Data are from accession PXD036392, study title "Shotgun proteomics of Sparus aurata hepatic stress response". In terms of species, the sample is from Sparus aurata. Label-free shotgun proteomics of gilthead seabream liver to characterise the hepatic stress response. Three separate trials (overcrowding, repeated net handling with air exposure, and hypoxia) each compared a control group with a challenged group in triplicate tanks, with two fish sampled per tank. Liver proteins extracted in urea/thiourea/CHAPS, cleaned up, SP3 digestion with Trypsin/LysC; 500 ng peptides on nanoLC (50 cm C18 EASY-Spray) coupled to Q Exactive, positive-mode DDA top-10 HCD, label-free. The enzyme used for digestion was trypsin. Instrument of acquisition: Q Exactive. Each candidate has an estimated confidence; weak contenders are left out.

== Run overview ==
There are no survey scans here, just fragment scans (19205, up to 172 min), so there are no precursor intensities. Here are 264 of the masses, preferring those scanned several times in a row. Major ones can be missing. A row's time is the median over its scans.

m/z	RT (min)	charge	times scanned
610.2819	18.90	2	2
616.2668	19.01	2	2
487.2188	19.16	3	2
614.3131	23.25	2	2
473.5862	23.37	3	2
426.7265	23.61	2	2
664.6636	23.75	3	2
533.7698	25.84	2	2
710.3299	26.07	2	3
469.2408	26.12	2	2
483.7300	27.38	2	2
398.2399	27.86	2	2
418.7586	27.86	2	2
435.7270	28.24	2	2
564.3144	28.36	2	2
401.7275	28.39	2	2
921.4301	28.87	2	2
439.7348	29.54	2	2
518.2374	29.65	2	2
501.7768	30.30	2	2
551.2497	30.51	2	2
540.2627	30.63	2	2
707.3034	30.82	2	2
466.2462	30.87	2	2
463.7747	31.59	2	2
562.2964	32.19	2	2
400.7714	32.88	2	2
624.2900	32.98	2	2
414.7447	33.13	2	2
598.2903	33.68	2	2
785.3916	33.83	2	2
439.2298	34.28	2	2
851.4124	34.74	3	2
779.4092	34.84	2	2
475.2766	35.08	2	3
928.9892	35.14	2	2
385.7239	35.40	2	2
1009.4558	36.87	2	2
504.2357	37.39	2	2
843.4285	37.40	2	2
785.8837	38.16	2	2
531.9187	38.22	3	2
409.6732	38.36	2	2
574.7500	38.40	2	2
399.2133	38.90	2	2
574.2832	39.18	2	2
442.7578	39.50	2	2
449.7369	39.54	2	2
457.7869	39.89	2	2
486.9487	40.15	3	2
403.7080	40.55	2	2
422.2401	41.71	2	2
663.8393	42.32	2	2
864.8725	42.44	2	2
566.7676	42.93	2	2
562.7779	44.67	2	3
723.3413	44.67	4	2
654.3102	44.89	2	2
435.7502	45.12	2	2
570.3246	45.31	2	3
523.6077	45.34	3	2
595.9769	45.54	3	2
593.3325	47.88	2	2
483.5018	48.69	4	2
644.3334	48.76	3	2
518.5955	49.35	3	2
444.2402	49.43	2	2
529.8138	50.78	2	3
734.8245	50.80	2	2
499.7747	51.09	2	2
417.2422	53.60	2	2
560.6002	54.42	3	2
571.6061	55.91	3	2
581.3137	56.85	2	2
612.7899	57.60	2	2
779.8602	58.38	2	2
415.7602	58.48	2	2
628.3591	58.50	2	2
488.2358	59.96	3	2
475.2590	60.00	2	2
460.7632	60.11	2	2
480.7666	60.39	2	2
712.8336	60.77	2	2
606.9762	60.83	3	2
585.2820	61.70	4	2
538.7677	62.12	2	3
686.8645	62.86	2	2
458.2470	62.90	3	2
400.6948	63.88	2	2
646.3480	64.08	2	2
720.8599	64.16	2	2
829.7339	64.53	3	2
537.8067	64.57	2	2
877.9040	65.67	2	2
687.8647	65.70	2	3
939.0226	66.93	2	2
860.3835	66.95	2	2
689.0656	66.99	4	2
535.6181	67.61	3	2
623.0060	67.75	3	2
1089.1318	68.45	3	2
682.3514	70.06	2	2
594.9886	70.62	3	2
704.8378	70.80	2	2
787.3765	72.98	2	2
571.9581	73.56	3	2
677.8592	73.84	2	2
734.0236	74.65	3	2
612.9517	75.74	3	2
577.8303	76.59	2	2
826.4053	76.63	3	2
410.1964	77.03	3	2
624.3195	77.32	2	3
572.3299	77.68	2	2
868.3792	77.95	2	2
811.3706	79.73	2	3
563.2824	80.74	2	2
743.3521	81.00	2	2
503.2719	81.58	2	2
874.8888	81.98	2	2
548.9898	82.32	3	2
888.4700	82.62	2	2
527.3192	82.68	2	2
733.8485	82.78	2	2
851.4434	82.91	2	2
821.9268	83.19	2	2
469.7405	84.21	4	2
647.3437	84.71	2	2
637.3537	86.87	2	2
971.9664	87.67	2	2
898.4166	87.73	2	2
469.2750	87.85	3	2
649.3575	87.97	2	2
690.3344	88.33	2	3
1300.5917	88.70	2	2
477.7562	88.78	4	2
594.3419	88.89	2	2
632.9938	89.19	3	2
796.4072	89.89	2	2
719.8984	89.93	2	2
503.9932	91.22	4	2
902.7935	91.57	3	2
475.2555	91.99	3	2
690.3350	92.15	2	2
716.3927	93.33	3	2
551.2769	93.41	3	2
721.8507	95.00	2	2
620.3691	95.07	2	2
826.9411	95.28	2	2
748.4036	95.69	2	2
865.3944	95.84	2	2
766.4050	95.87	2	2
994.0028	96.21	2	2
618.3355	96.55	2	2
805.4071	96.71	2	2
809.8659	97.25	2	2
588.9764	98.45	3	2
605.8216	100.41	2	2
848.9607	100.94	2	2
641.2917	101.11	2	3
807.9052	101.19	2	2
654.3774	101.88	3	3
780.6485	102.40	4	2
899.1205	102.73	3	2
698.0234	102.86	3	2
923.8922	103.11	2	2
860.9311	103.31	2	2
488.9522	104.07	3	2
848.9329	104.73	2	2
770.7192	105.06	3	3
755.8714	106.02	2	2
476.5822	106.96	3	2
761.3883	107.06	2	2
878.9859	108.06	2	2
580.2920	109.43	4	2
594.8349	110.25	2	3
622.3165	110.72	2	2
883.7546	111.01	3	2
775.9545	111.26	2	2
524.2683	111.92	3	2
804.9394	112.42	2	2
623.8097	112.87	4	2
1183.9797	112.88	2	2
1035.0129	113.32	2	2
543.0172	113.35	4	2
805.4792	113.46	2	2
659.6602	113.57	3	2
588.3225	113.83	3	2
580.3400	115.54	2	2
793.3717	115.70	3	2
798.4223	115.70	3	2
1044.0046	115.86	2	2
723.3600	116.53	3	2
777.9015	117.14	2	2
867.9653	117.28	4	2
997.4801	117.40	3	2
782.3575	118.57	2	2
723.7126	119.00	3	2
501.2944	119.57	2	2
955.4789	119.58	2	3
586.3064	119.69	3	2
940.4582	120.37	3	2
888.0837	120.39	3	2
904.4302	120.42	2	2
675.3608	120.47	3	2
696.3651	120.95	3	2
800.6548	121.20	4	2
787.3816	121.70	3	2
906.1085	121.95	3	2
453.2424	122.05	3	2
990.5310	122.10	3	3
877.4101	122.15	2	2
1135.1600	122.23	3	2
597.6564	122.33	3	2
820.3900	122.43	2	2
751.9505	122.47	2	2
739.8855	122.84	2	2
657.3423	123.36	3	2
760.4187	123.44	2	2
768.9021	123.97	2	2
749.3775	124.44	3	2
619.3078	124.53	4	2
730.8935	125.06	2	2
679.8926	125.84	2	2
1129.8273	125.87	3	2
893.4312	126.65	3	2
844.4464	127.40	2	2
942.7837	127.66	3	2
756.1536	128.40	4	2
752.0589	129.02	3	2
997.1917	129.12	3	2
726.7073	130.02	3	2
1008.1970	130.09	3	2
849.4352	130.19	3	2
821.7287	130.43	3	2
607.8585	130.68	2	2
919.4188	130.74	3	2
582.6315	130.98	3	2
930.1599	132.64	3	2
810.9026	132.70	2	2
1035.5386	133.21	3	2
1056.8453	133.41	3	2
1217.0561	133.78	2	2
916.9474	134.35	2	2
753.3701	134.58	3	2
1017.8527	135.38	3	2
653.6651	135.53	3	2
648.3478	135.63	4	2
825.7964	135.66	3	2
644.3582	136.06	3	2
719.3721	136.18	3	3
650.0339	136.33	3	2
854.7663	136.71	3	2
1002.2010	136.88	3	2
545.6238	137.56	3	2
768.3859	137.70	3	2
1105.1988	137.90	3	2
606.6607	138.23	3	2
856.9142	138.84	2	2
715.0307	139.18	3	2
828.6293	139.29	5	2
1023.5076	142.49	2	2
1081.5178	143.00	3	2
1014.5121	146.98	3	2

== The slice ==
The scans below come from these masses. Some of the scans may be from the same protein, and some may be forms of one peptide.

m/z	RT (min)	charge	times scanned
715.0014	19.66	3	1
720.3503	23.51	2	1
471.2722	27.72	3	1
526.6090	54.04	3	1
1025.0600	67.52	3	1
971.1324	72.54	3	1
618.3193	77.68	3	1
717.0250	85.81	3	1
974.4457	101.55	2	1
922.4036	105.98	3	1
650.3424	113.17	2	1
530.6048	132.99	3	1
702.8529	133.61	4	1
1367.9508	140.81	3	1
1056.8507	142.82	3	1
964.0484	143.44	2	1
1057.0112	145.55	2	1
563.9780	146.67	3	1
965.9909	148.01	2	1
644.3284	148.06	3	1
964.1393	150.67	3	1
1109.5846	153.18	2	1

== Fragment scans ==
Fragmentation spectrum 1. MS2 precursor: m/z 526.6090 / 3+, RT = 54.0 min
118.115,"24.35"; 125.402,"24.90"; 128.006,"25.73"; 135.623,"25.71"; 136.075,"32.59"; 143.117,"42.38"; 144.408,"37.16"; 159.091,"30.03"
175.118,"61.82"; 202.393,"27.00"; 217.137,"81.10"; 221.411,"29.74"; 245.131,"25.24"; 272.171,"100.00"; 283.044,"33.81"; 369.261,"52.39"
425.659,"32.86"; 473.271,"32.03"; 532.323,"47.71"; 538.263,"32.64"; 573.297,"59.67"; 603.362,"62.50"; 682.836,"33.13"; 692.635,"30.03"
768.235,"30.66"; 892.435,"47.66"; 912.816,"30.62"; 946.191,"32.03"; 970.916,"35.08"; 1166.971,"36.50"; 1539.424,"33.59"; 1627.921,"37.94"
Sequences that fit:
1. RVLYAC[+57.0215]ELTAEPR	0.99
Assigned peaks: y1 (175.118); y2 (272.171); y5 (573.297); b3 (369.261); b4 (532.323); b5 (603.362); b7 (892.435); imm. Y (136.075)

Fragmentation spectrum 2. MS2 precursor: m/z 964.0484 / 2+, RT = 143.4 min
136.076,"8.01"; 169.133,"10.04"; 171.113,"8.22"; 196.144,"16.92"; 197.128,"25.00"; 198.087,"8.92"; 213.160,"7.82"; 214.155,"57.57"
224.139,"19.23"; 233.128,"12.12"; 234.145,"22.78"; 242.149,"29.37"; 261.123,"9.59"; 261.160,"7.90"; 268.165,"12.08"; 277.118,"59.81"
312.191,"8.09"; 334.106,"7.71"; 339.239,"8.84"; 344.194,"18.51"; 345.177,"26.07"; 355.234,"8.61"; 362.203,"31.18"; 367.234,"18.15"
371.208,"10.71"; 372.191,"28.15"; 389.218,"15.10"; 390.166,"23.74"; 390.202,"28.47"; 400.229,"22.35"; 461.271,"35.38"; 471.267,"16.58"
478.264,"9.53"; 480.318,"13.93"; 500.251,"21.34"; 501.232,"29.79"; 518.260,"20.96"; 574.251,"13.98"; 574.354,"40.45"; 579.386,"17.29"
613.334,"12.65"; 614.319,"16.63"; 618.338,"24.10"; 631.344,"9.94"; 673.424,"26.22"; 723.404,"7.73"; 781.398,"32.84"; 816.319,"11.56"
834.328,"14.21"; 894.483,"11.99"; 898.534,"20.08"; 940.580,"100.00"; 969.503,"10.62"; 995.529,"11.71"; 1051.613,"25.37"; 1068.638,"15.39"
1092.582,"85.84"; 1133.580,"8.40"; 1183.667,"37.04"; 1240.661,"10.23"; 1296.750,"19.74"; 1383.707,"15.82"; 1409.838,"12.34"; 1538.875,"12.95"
Sequences that fit:
1. QIFELLDQPGLVLVQSK	0.99
Assigned peaks: y2 (234.145); y3 (362.203); y4 (461.271); y5 (574.354); y6 (673.424); y9 (940.580); y10 (1068.638); y11 (1183.667); y12 (1296.750); y13 (1409.838); y14 (1538.875); b2 (242.149); b3 (389.218); b4 (518.260); b5 (631.344); y3-H2O (344.194); y3-NH3 (345.177); y10-NH3 (1051.613); b2-H2O (224.139); b3-H2O (371.208); b3-NH3 (372.191); b4-H2O (500.251); b4-NH3 (501.232); b5-H2O (613.334); b5-NH3 (614.319); b8-H2O (969.503); a2 (214.155); internal-GL (171.113); internal-LV (213.160); internal-IF (261.160); internal-PGL (268.165); internal-FE (277.118); internal-PGLV (367.234); internal-IFE (390.202); internal-PGLVL (480.318); internal-PGLVLV (579.386)

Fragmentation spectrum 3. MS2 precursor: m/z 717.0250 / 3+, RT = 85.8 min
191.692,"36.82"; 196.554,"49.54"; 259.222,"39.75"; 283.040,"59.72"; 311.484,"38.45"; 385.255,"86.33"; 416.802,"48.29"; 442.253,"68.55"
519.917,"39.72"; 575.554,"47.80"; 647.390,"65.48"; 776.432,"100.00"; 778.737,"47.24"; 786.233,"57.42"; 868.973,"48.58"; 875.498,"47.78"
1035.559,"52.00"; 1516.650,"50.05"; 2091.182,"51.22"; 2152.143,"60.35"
Sequences that fit:
1. HVESYLGSDQTGVEYVPLR	0.60
Assigned peaks: y3 (385.255); y5 (647.390); y6 (776.432); y7 (875.498)

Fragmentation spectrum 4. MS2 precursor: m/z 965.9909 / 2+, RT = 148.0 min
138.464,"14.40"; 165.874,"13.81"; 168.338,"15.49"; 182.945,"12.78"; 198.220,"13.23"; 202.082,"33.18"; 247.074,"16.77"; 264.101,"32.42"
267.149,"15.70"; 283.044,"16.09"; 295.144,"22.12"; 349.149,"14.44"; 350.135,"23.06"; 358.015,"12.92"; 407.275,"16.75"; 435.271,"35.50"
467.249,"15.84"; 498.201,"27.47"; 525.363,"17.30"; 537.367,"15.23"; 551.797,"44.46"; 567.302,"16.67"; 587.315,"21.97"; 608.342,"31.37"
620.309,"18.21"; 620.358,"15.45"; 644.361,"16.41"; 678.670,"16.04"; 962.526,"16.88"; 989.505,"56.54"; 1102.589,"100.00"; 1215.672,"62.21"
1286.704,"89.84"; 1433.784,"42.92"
Sequences that fit:
1. LLAHPSPDTGLLAFFSNM	0.90
Assigned peaks: y2 (264.101); y4 (498.201); b4 (435.271); b10 (989.505); b11 (1102.589); b11 2+ (551.797); b12 (1215.672); b12 2+ (608.342); b13 (1286.704); b14 (1433.784); y2-NH3 (247.074); a4 (407.275); internal-SN (202.082); internal-FF-CO (267.149); internal-FF (295.144); internal-FSN (349.149)

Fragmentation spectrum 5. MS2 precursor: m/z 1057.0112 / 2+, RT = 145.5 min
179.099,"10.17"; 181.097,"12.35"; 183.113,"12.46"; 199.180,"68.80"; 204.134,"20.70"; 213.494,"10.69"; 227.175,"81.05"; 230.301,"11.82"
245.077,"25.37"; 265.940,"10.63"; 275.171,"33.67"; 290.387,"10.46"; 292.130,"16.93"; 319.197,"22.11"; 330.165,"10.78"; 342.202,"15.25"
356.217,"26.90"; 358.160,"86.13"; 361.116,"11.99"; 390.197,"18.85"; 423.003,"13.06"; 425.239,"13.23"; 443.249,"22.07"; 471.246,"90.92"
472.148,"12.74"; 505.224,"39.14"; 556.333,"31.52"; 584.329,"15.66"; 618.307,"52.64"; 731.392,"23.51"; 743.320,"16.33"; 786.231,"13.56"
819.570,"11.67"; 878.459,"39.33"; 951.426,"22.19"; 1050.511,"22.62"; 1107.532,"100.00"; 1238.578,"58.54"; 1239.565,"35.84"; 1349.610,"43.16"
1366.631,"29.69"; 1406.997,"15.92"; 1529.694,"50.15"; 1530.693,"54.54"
Sequences that fit:
1. LLEDIYQMGGDFLLDDAGK	0.99
Assigned peaks: y2 (204.134); y3 (275.171); y4 (390.197); y5 (505.224); y6 (618.307); y7 (731.392); y8 (878.459); y10 (1050.511); y11 (1107.532); y12 (1238.578); y13 (1366.631); y14 (1529.694); b2 (227.175); b3 (356.217); b4 (471.246); b5 (584.329); y13-NH3 (1349.610); a2 (199.180); a4 (443.249); a5 (556.333); internal-ED (245.077); internal-YQ (292.130); internal-LLD (342.202); internal-LED (358.160); internal-MGGD (361.116); y14 isotope (1530.693)

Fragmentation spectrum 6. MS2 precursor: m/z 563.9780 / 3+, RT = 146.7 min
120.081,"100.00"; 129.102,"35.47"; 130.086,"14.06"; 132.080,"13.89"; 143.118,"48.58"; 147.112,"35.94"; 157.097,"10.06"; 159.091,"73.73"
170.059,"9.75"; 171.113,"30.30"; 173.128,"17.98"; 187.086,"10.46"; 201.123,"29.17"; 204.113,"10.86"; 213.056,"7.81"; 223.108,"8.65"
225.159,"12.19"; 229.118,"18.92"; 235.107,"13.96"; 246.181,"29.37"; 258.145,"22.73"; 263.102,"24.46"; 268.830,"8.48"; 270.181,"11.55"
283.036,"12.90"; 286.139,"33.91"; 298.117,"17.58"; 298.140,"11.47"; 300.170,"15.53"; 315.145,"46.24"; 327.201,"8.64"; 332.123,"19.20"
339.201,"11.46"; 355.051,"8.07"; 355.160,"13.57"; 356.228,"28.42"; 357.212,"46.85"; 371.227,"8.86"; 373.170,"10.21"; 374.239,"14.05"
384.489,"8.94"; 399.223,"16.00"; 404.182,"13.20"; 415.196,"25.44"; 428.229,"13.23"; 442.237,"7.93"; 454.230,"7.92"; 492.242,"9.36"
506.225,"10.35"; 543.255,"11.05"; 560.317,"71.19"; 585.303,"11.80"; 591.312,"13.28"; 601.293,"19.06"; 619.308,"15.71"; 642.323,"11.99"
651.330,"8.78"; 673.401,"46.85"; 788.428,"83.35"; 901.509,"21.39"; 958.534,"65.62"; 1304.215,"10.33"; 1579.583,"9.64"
Sequences that fit:
1. FDSIGVLGLDLWQVK	0.99
Assigned peaks: y1 (147.112); y2 (246.181); y3 (374.239); y4 (560.317); y5 (673.401); y6 (788.428); y7 (901.509); y8 (958.534); b2 (263.102); b6 (619.308); y1-H2O (129.102); y1-NH3 (130.086); y3-H2O (356.228); y3-NH3 (357.212); b3-H2O (332.123); b6-H2O (601.293); a2 (235.107); a6 (591.312); internal-IG-CO (143.118); internal-GV (157.097); internal-IG (171.113); internal-SI-CO (173.128); internal-SI (201.123); internal-LD (229.118); internal-SIG (258.145); internal-IGV (270.181); internal-GLD (286.139); internal-LW (300.170); internal-WQ (315.145); internal-GVLG (327.201); internal-DSIG (373.170); internal-LGLD (399.223); internal-DLW (415.196); internal-LWQ (428.229); internal-DLWQ (543.255); imm. F (120.081); imm. W (159.091)

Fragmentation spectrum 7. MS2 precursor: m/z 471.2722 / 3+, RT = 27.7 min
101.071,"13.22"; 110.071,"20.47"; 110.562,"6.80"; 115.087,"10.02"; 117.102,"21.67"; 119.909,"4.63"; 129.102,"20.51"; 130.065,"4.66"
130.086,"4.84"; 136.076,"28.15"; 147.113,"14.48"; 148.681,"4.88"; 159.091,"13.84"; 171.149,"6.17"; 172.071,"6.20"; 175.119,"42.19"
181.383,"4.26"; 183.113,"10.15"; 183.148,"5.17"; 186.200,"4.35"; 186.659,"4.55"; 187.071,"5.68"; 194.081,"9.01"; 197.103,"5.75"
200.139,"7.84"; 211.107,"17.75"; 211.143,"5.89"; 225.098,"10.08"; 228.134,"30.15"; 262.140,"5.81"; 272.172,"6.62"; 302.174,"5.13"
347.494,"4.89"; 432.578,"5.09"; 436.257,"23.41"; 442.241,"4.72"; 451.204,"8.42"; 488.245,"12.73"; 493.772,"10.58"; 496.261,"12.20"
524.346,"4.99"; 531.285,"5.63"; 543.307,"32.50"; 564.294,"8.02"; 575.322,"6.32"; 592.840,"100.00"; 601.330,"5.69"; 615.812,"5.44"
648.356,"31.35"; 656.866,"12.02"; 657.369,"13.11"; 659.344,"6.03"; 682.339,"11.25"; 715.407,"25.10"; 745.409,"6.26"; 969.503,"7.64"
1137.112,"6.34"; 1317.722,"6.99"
Sequences that fit:
1. VQVVDRPTTIQR	0.99
Assigned peaks: y1 (175.119); y6 (715.407); y7 2+ (436.257); y8 2+ (493.772); y9 2+ (543.307); y10 2+ (592.840); y11 2+ (656.866); b2 (228.134); y5-NH3 (601.330); y8-NH3 (969.503); y11-NH3 2+ (648.356); b2-NH3 (211.107); a2 (200.139); imm. Q (101.071); y11 2+ isotope (657.369)

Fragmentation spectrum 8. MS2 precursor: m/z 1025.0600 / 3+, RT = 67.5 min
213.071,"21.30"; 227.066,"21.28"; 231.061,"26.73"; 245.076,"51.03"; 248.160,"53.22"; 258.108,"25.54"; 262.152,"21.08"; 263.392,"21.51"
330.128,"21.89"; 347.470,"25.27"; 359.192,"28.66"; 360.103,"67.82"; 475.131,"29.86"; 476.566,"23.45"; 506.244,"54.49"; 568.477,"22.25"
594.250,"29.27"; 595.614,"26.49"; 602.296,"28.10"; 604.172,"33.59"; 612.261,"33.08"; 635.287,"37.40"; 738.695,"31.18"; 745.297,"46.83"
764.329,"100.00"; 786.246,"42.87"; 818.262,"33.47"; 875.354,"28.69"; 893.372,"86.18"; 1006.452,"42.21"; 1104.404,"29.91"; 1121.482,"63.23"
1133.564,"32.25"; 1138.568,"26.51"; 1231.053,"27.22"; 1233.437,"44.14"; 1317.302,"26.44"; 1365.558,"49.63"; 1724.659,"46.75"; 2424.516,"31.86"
Sequences that fit: none found

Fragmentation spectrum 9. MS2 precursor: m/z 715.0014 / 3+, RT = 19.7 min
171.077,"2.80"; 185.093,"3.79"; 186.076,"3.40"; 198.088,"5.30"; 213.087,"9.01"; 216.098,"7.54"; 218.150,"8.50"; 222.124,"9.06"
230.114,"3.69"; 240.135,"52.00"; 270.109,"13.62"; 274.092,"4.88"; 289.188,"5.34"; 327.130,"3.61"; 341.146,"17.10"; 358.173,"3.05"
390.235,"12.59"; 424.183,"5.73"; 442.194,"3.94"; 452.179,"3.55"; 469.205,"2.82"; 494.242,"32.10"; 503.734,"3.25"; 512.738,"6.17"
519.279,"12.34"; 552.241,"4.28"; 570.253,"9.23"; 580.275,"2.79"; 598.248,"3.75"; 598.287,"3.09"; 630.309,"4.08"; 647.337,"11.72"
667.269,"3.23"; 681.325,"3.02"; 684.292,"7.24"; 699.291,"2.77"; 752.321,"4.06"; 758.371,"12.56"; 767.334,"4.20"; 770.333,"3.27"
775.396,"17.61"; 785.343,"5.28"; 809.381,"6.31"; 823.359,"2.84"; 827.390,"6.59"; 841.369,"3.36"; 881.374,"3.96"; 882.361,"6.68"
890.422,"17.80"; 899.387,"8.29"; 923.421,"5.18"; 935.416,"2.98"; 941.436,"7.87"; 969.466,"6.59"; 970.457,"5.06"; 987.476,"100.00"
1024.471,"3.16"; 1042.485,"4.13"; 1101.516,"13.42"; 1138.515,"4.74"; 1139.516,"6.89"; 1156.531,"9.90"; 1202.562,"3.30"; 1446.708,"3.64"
Sequences that fit:
1. EKPGDATQNTNPDQQETAAK	0.99
Assigned peaks: y2 (218.150); y3 (289.188); y4 (390.235); y5 (519.279); y6 (647.337); y7 (775.396); y8 (890.422); y9 (987.476); y9 2+ (494.242); y10 (1101.516); y11 (1202.562); b6 (598.287); b8 (827.390); b9 (941.436); b10 (1042.485); b11 (1156.531); y6-NH3 (630.309); y7-NH3 (758.371); y9-H2O (969.466); y9-NH3 (970.457); b2-H2O (240.135); b6-H2O (580.275); b7-H2O (681.325); b8-H2O (809.381); b9-H2O (923.421); b10-H2O (1024.471); b10-H2O 2+ (512.738); b11-H2O (1138.515); b11-NH3 2+ (570.253); internal-PD-CO (185.093); internal-NT-H2O (198.088); internal-PD (213.087); internal-NT (216.098); internal-TQ (230.114); internal-PGD (270.109); internal-NPD (327.130); internal-PDQ (341.146); internal-PGDAT (442.194); internal-PDQQ (469.205); internal-PDQQE (598.248); internal-PDQQET (699.291)

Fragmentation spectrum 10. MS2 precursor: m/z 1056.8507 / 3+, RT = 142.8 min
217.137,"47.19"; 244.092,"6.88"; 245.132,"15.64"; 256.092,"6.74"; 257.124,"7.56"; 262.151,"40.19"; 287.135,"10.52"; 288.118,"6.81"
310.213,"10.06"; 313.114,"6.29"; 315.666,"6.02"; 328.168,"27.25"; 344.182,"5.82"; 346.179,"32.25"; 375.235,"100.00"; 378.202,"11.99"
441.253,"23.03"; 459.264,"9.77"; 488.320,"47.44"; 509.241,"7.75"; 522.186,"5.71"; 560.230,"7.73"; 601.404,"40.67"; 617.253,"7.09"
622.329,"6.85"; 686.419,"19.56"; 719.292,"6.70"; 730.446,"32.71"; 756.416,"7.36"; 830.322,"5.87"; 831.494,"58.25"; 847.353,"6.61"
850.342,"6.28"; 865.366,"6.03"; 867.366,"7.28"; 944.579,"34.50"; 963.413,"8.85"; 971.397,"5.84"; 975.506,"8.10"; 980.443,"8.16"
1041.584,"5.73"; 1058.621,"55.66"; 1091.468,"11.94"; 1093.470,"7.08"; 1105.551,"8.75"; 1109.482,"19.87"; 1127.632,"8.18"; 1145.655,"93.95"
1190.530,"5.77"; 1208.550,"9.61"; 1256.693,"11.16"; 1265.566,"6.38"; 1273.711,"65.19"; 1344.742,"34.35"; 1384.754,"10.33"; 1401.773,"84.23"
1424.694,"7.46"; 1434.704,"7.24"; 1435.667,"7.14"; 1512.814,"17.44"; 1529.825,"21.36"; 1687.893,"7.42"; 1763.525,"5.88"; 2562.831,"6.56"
Sequences that fit:
1. MITLYDNEEVGSESAQGAQSNLTELILSR	0.99
Assigned peaks: y2 (262.151); y3 (375.235); y4 (488.320); y5 (601.404); y6 (730.446); y7 (831.494); y8 (944.579); y9 (1058.621); y10 (1145.655); y11 (1273.711); y12 (1344.742); y13 (1401.773); y14 (1529.825); y16 (1687.893); b2 (245.132); b3 (346.179); b4 (459.264); b5 (622.329); b8 (980.443); b9 (1109.482); b10 (1208.550); b11 (1265.566); y10-H2O (1127.632); y11-NH3 (1256.693); y13-NH3 (1384.754); y14-NH3 (1512.814); y14-H2O 2+ (756.416); b3-H2O (328.168); b4-H2O (441.253); b8-NH3 (963.413); b9-H2O (1091.468); b10-H2O (1190.530); a2 (217.137); internal-NE (244.092); internal-AQG (257.124); internal-SAQ (287.135); internal-ESA (288.118); internal-LTE (344.182); internal-TLY (378.202); internal-YDNE (522.186)

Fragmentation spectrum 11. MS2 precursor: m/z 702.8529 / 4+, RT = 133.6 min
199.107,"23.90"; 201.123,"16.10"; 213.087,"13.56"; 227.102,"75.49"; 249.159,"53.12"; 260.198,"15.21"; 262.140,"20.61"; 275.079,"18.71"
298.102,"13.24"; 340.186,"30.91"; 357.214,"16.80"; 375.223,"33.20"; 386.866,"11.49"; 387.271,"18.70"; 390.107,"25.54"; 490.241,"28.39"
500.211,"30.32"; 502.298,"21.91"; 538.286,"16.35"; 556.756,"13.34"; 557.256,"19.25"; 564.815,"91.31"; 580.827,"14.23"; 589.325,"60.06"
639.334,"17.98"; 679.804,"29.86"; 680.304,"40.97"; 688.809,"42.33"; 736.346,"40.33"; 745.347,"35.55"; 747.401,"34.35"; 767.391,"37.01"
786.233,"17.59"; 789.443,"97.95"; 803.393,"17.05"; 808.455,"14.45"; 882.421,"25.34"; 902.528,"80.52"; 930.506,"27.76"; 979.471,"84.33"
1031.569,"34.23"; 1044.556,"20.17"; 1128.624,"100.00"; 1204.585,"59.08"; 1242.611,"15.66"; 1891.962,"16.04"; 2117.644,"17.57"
Sequences that fit:
1. C[+57.0215]KDDELTHIYTLILNPDQTYEVK	0.90
Assigned peaks: y3 (375.223); y4 (538.286); y5 (639.334); y6 (767.391); y7 (882.421); y8 (979.471); y8 2+ (490.241); b8 2+ (500.211); b9 2+ (556.756); b11 2+ (688.809); b12 2+ (745.347); y3-H2O (357.214); b11-H2O 2+ (679.804); b11-NH3 2+ (680.304); b12-H2O 2+ (736.346)

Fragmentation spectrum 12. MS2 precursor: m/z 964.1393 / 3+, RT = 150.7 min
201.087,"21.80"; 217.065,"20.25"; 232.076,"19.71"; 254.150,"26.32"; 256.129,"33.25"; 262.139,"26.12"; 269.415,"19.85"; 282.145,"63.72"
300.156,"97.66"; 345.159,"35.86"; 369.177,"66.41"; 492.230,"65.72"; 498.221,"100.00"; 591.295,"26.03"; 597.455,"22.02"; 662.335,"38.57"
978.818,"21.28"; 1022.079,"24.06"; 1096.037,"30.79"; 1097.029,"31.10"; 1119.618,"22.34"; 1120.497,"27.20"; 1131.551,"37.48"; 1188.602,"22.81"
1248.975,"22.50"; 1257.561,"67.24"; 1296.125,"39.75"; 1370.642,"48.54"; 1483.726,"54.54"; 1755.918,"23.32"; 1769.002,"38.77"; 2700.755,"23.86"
Sequences that fit:
1. [+42.0106]-ASVSELAC[+57.0215]IYSALILHDDEVAVTEDK	0.90
Assigned peaks: y2 (262.139); y4 (492.230); y5 (591.295); y6 (662.335); y10 (1120.497); y11 (1257.561); y12 (1370.642); y13 (1483.726); y19 2+ (1096.037); y20 2+ (1131.551); y23 2+ (1296.125); b2 (201.087); b3 (300.156); b3-H2O (282.145); b4-H2O (369.177); b5-H2O (498.221); internal-AC[+57.0215] (232.076); internal-LAC[+57.0215] (345.159)

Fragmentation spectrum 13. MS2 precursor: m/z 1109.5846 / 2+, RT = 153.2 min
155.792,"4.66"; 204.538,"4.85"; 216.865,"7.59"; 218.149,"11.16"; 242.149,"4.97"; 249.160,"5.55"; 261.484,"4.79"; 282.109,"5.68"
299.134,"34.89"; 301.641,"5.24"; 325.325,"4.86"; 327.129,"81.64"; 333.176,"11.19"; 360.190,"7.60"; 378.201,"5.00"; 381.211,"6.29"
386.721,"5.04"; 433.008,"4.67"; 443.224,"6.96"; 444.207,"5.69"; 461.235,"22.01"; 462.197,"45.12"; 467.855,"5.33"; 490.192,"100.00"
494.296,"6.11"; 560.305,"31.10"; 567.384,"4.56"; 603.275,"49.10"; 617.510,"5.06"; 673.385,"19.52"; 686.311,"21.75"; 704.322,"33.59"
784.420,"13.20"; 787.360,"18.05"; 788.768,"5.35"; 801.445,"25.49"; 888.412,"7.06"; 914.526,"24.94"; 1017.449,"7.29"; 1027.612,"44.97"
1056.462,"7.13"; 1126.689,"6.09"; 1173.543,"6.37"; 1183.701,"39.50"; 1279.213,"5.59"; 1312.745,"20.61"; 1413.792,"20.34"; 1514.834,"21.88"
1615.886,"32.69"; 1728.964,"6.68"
Sequences that fit:
1. [-17.0265]-QSGAYLTTTEGVLLQLVQDAK	0.99
Assigned peaks: y2 (218.149); y3 (333.176); y4 (461.235); y5 (560.305); y6 (673.385); y7 (801.445); y8 (914.526); y9 (1027.612); y10 (1126.689); y11 (1183.701); y12 (1312.745); y13 (1413.792); y14 (1514.834); y15 (1615.886); y16 (1728.964); b4 (327.129); b5 (490.192); b6 (603.275); b7 (704.322); y4-H2O (443.224); y4-NH3 (444.207); y7-NH3 (784.420); b7-H2O (686.311); b8-H2O (787.360); b9-H2O (888.412); b10-H2O (1017.449); b12-H2O (1173.543); a4 (299.134); a5 (462.197); internal-LQ (242.149); internal-YLT-H2O (360.190); internal-YLT (378.201)

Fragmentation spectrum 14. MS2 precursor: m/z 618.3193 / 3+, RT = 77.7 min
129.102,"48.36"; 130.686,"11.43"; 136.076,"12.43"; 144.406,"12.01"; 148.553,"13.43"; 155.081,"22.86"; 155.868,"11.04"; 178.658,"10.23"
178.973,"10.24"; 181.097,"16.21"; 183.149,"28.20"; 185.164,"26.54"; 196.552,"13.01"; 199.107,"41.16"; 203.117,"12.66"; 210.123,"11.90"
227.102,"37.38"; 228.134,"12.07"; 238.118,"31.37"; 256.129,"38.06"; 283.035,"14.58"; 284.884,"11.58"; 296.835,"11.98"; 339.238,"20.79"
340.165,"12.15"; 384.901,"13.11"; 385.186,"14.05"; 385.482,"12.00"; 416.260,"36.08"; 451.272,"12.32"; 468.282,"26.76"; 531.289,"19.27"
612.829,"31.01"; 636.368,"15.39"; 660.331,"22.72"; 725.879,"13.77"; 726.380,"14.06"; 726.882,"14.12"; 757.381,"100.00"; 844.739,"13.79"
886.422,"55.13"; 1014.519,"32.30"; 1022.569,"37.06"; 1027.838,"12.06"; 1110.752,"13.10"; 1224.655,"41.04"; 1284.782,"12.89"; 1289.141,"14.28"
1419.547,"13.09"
Sequences that fit:
1. GPTFPEPLKEPEDLQR	0.99
Assigned peaks: y3 (416.260); y4 (531.289); y5 (660.331); y6 (757.381); y7 (886.422); y8 (1014.519); y10 (1224.655); y10 2+ (612.829); y12 2+ (725.879); b2 (155.081); b3 (256.129); b3-H2O (238.118); b4-H2O (385.186); a3 (228.134); internal-PT-H2O (181.097); internal-PT (199.107); internal-PE (227.102); internal-PLK (339.238); internal-EPLK (468.282); y12 2+ isotope (726.380); y12 2+ 2nd isotope (726.882)

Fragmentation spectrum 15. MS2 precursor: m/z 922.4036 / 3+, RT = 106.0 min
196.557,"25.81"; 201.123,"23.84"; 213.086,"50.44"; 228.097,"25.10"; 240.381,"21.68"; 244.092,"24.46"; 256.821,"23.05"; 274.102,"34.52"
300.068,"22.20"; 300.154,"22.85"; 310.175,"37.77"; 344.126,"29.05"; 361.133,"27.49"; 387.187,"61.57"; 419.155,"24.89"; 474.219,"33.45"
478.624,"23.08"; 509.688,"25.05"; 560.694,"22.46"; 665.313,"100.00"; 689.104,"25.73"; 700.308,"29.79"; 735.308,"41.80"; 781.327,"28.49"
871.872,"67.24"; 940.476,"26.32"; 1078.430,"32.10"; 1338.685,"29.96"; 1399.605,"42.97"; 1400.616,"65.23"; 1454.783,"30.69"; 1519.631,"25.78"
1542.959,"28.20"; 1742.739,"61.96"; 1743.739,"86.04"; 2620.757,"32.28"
Sequences that fit:
1. SALDYSSADIPDMPSC[+57.0215]DFKPEEYK	0.90
Assigned peaks: y2 (310.175); y5 (665.313); y7 (940.476); y11 (1399.605); y11 2+ (700.308); y14 (1742.739); y14 2+ (871.872); b4 (387.187); internal-SAD (274.102); internal-ALD (300.154); internal-PDM (344.126); internal-SSAD (361.133); internal-PSC[+57.0215]DFK (735.308); y11 isotope (1400.616); y14 isotope (1743.739)

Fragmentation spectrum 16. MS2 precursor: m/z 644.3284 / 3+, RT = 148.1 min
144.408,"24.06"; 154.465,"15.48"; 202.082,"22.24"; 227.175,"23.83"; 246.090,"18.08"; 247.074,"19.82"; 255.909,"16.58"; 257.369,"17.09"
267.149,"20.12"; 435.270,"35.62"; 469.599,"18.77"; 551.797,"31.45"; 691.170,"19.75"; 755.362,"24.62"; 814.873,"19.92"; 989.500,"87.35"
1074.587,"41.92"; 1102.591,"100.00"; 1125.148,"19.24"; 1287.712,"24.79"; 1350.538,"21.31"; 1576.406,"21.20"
The same neutral mass as scan 4, in a different charge state and at about the same time. Shared peaks include scan 4's b4, b10, b11 and b11 2+.
Sequences that fit:
1. LLAHPSPDTGLLAFFSNM	0.60
Assigned peaks: b2 (227.175); b4 (435.270); b10 (989.500); b11 (1102.591); b11 2+ (551.797); y2-H2O (246.090); y2-NH3 (247.074); a11 (1074.587); internal-SN (202.082)

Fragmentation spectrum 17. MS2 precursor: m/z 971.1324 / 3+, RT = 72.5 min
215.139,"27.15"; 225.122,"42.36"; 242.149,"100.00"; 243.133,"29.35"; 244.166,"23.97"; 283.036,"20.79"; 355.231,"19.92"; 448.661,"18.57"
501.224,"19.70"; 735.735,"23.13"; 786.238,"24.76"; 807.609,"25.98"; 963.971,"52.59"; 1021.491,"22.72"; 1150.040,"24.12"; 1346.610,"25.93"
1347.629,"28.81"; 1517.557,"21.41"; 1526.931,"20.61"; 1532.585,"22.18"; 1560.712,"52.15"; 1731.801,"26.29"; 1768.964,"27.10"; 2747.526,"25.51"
Sequences that fit:
1. LQIEEGAEDPVAVDVSEQQNGSEDKPK	0.90
Assigned peaks: y2 (244.166); y12 (1346.610); y14 (1560.712); y18 2+ (963.971); y19 2+ (1021.491); y22 2+ (1150.040); b2 (242.149); b3 (355.231); b2-NH3 (225.122); internal-IE-CO (215.139); internal-IE (243.133)

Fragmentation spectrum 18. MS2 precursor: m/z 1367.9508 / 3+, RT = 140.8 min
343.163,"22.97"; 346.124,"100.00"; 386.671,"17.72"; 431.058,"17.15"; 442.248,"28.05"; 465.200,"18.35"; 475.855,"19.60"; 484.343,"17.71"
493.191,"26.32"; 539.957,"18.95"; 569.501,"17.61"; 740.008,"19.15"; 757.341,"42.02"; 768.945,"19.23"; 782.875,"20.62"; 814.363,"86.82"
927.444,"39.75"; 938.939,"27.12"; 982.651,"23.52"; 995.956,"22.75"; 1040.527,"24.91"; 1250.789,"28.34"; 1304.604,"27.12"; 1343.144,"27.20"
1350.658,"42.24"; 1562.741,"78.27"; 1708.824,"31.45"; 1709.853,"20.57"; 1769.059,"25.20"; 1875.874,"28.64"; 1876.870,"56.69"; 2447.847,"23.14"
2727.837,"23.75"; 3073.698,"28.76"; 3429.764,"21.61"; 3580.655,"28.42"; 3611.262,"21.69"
Sequences that fit:
1. TEDFPSGSGGSNSATVYNIDINPESPDFYLIGHC[+57.0215]IDGR	0.90
Assigned peaks: y6 (757.341); y7 (814.363); y8 (927.444); y9 (1040.527); y11 (1350.658); y13 (1562.741); y16 (1875.874); y22 2+ (1304.604); b3 (346.124); b4 (493.191); a4 (465.200); internal-NID (343.163); y16 isotope (1876.870)

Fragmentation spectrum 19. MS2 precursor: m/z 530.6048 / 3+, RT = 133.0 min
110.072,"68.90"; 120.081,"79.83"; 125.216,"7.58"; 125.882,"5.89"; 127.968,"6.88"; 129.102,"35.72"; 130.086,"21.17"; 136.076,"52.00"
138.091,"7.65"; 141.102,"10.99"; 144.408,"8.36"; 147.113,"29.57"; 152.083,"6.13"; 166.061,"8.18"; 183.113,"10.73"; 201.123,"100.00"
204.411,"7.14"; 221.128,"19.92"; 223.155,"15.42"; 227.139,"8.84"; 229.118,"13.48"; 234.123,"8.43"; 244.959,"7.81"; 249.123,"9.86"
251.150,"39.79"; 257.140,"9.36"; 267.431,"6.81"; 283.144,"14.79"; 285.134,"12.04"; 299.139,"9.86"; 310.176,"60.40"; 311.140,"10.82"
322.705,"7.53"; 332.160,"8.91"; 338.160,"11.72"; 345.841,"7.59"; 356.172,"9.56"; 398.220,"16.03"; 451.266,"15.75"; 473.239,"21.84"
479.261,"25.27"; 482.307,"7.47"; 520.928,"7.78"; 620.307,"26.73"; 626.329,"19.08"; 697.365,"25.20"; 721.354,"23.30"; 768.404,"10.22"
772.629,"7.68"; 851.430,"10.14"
Sequences that fit:
1. DLLHFAATTFYYK	0.99
Assigned peaks: y1 (147.113); y2 (310.176); y3 (473.239); y4 (620.307); y5 (721.354); b2 (229.118); b4 (479.261); b5 (626.329); b6 (697.365); b7 (768.404); y1-H2O (129.102); y1-NH3 (130.086); a2 (201.123); a4 (451.266); internal-TF-CO (221.128); internal-LH-CO (223.155); internal-TF (249.123); internal-LH (251.150); internal-HF-CO (257.140); internal-FY-CO (283.144); internal-HF (285.134); internal-FY (311.140); internal-HFA (356.172); internal-LHF (398.220); imm. H (110.072); imm. F (120.081); imm. Y (136.076)

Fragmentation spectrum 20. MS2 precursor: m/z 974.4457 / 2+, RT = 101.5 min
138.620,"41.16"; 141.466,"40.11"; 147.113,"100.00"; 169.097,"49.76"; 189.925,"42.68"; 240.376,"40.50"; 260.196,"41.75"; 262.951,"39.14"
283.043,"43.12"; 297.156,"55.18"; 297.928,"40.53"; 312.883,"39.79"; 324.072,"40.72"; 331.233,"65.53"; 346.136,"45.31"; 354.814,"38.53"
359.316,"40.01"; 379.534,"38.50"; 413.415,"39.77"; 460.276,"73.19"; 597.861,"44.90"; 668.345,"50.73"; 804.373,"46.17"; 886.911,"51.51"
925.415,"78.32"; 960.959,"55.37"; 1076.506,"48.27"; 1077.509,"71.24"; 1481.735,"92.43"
Sequences that fit: unassigned

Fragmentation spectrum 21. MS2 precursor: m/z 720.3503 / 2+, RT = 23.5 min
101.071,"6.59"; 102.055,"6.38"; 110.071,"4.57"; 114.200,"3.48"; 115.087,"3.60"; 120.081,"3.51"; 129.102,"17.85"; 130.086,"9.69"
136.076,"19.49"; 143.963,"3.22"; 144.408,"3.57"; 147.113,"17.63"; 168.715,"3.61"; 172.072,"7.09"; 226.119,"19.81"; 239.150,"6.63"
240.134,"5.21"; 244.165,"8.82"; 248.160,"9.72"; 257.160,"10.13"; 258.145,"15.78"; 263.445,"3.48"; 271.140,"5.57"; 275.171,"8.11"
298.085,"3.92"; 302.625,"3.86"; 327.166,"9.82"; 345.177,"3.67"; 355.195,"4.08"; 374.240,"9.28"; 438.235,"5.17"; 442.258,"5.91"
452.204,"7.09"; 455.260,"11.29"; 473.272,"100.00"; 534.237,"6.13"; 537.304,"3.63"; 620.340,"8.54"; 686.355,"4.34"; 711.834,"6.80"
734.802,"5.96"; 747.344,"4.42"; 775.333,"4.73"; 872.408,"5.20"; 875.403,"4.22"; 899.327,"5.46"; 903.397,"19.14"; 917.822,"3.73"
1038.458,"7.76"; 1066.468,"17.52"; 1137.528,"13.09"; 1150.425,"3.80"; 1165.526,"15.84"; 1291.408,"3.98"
Sequences that fit:
1. SLREC[+57.0215]EQYVQK	0.99
Assigned peaks: y1 (147.113); y2 (275.171); y3 (374.240); y4 (537.304); b6 (775.333); b7 (903.397); b7 2+ (452.204); b8 (1066.468); b9 (1165.526); y1-H2O (129.102); y1-NH3 (130.086); y2-H2O (257.160); y2-NH3 (258.145); a6 (747.344); a7 (875.403); a9 (1137.528); precursor-NH3 2+ (711.834); imm. Q (101.071); imm. E (102.055); imm. Y (136.076)

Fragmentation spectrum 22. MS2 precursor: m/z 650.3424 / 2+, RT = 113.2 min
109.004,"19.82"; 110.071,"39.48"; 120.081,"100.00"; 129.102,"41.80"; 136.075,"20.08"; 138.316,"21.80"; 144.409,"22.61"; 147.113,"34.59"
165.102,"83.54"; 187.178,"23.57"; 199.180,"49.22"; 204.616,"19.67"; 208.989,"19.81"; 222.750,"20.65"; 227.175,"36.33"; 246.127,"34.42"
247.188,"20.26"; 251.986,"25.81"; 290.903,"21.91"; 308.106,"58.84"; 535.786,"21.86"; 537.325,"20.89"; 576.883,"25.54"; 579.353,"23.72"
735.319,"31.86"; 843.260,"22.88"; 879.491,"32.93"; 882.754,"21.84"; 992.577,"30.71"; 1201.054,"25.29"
Sequences that fit:
1. FC[+57.0215]INSVALTFK	0.90
Assigned peaks: y1 (147.113); y5 (579.353); y8 (879.491); y9 (992.577); b2 (308.106); y1-H2O (129.102); imm. F (120.081)

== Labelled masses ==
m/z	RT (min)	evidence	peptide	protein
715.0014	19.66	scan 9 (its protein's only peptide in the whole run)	EKPGDATQNTNPDQQETAAK	TCERG1 (rests on one peptide)
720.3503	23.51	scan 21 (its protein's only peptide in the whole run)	SLREC[+57.0215]EQYVQK	PRKAR1A (rests on one peptide)
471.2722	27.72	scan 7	VQVVDRPTTIQR	FASN
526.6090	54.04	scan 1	RVLYAC[+57.0215]ELTAEPR	EEF2
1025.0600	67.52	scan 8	unknown	-
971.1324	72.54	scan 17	LQIEEGAEDPVAVDVSEQQNGSEDKPK	EFHD2
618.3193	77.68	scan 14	GPTFPEPLKEPEDLQR	UROD
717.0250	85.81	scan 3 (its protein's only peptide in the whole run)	HVESYLGSDQTGVEYVPLR (uncertain)	DHCR24, if the peptide is right (rests on one peptide)
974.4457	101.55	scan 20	unknown	-
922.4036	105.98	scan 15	SALDYSSADIPDMPSC[+57.0215]DFKPEEYK	AGXT2
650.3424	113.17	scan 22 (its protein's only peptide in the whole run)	FC[+57.0215]INSVALTFK	msrb2 (rests on one peptide)
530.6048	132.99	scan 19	DLLHFAATTFYYK	FASN
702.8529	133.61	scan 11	C[+57.0215]KDDELTHIYTLILNPDQTYEVK	calr3b
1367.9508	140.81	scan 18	TEDFPSGSGGSNSATVYNIDINPESPDFYLIGHC[+57.0215]IDGR	FASN
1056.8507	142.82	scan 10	MITLYDNEEVGSESAQGAQSNLTELILSR	DNPEP
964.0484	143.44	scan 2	QIFELLDQPGLVLVQSK	PAICS
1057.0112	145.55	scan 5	LLEDIYQMGGDFLLDDAGK	selenol
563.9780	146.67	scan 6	FDSIGVLGLDLWQVK	calr3b
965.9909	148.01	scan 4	LLAHPSPDTGLLAFFSNM	ISOC2
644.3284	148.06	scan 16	LLAHPSPDTGLLAFFSNM (uncertain)	ISOC2, if the peptide is right
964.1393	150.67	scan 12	[+42.0106]-ASVSELAC[+57.0215]IYSALILHDDEVAVTEDK	RPLP1
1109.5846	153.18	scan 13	[-17.0265]-QSGAYLTTTEGVLLQLVQDAK	ISOC2

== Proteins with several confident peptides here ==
- Scans 4 and 13: 2 peptides of Isochorismatase domain containing 2 (ISOC2, A0A671W7Y1). These scans cover residues 150-170 and 180-197 of its 197 residues. Scan 16 may belong here too.
- Scans 6 and 11: 2 peptides of Calreticulin (calr3b, A0A671YW03). These scans cover residues 162-184 and 307-321 of its 446 residues.
- Scans 7, 18 and 19: 3 peptides of Fatty acid synthase (FASN, A0A671VHI6). These scans cover residues 374-385, 825-862 and 2396-2408 of its 2493 residues.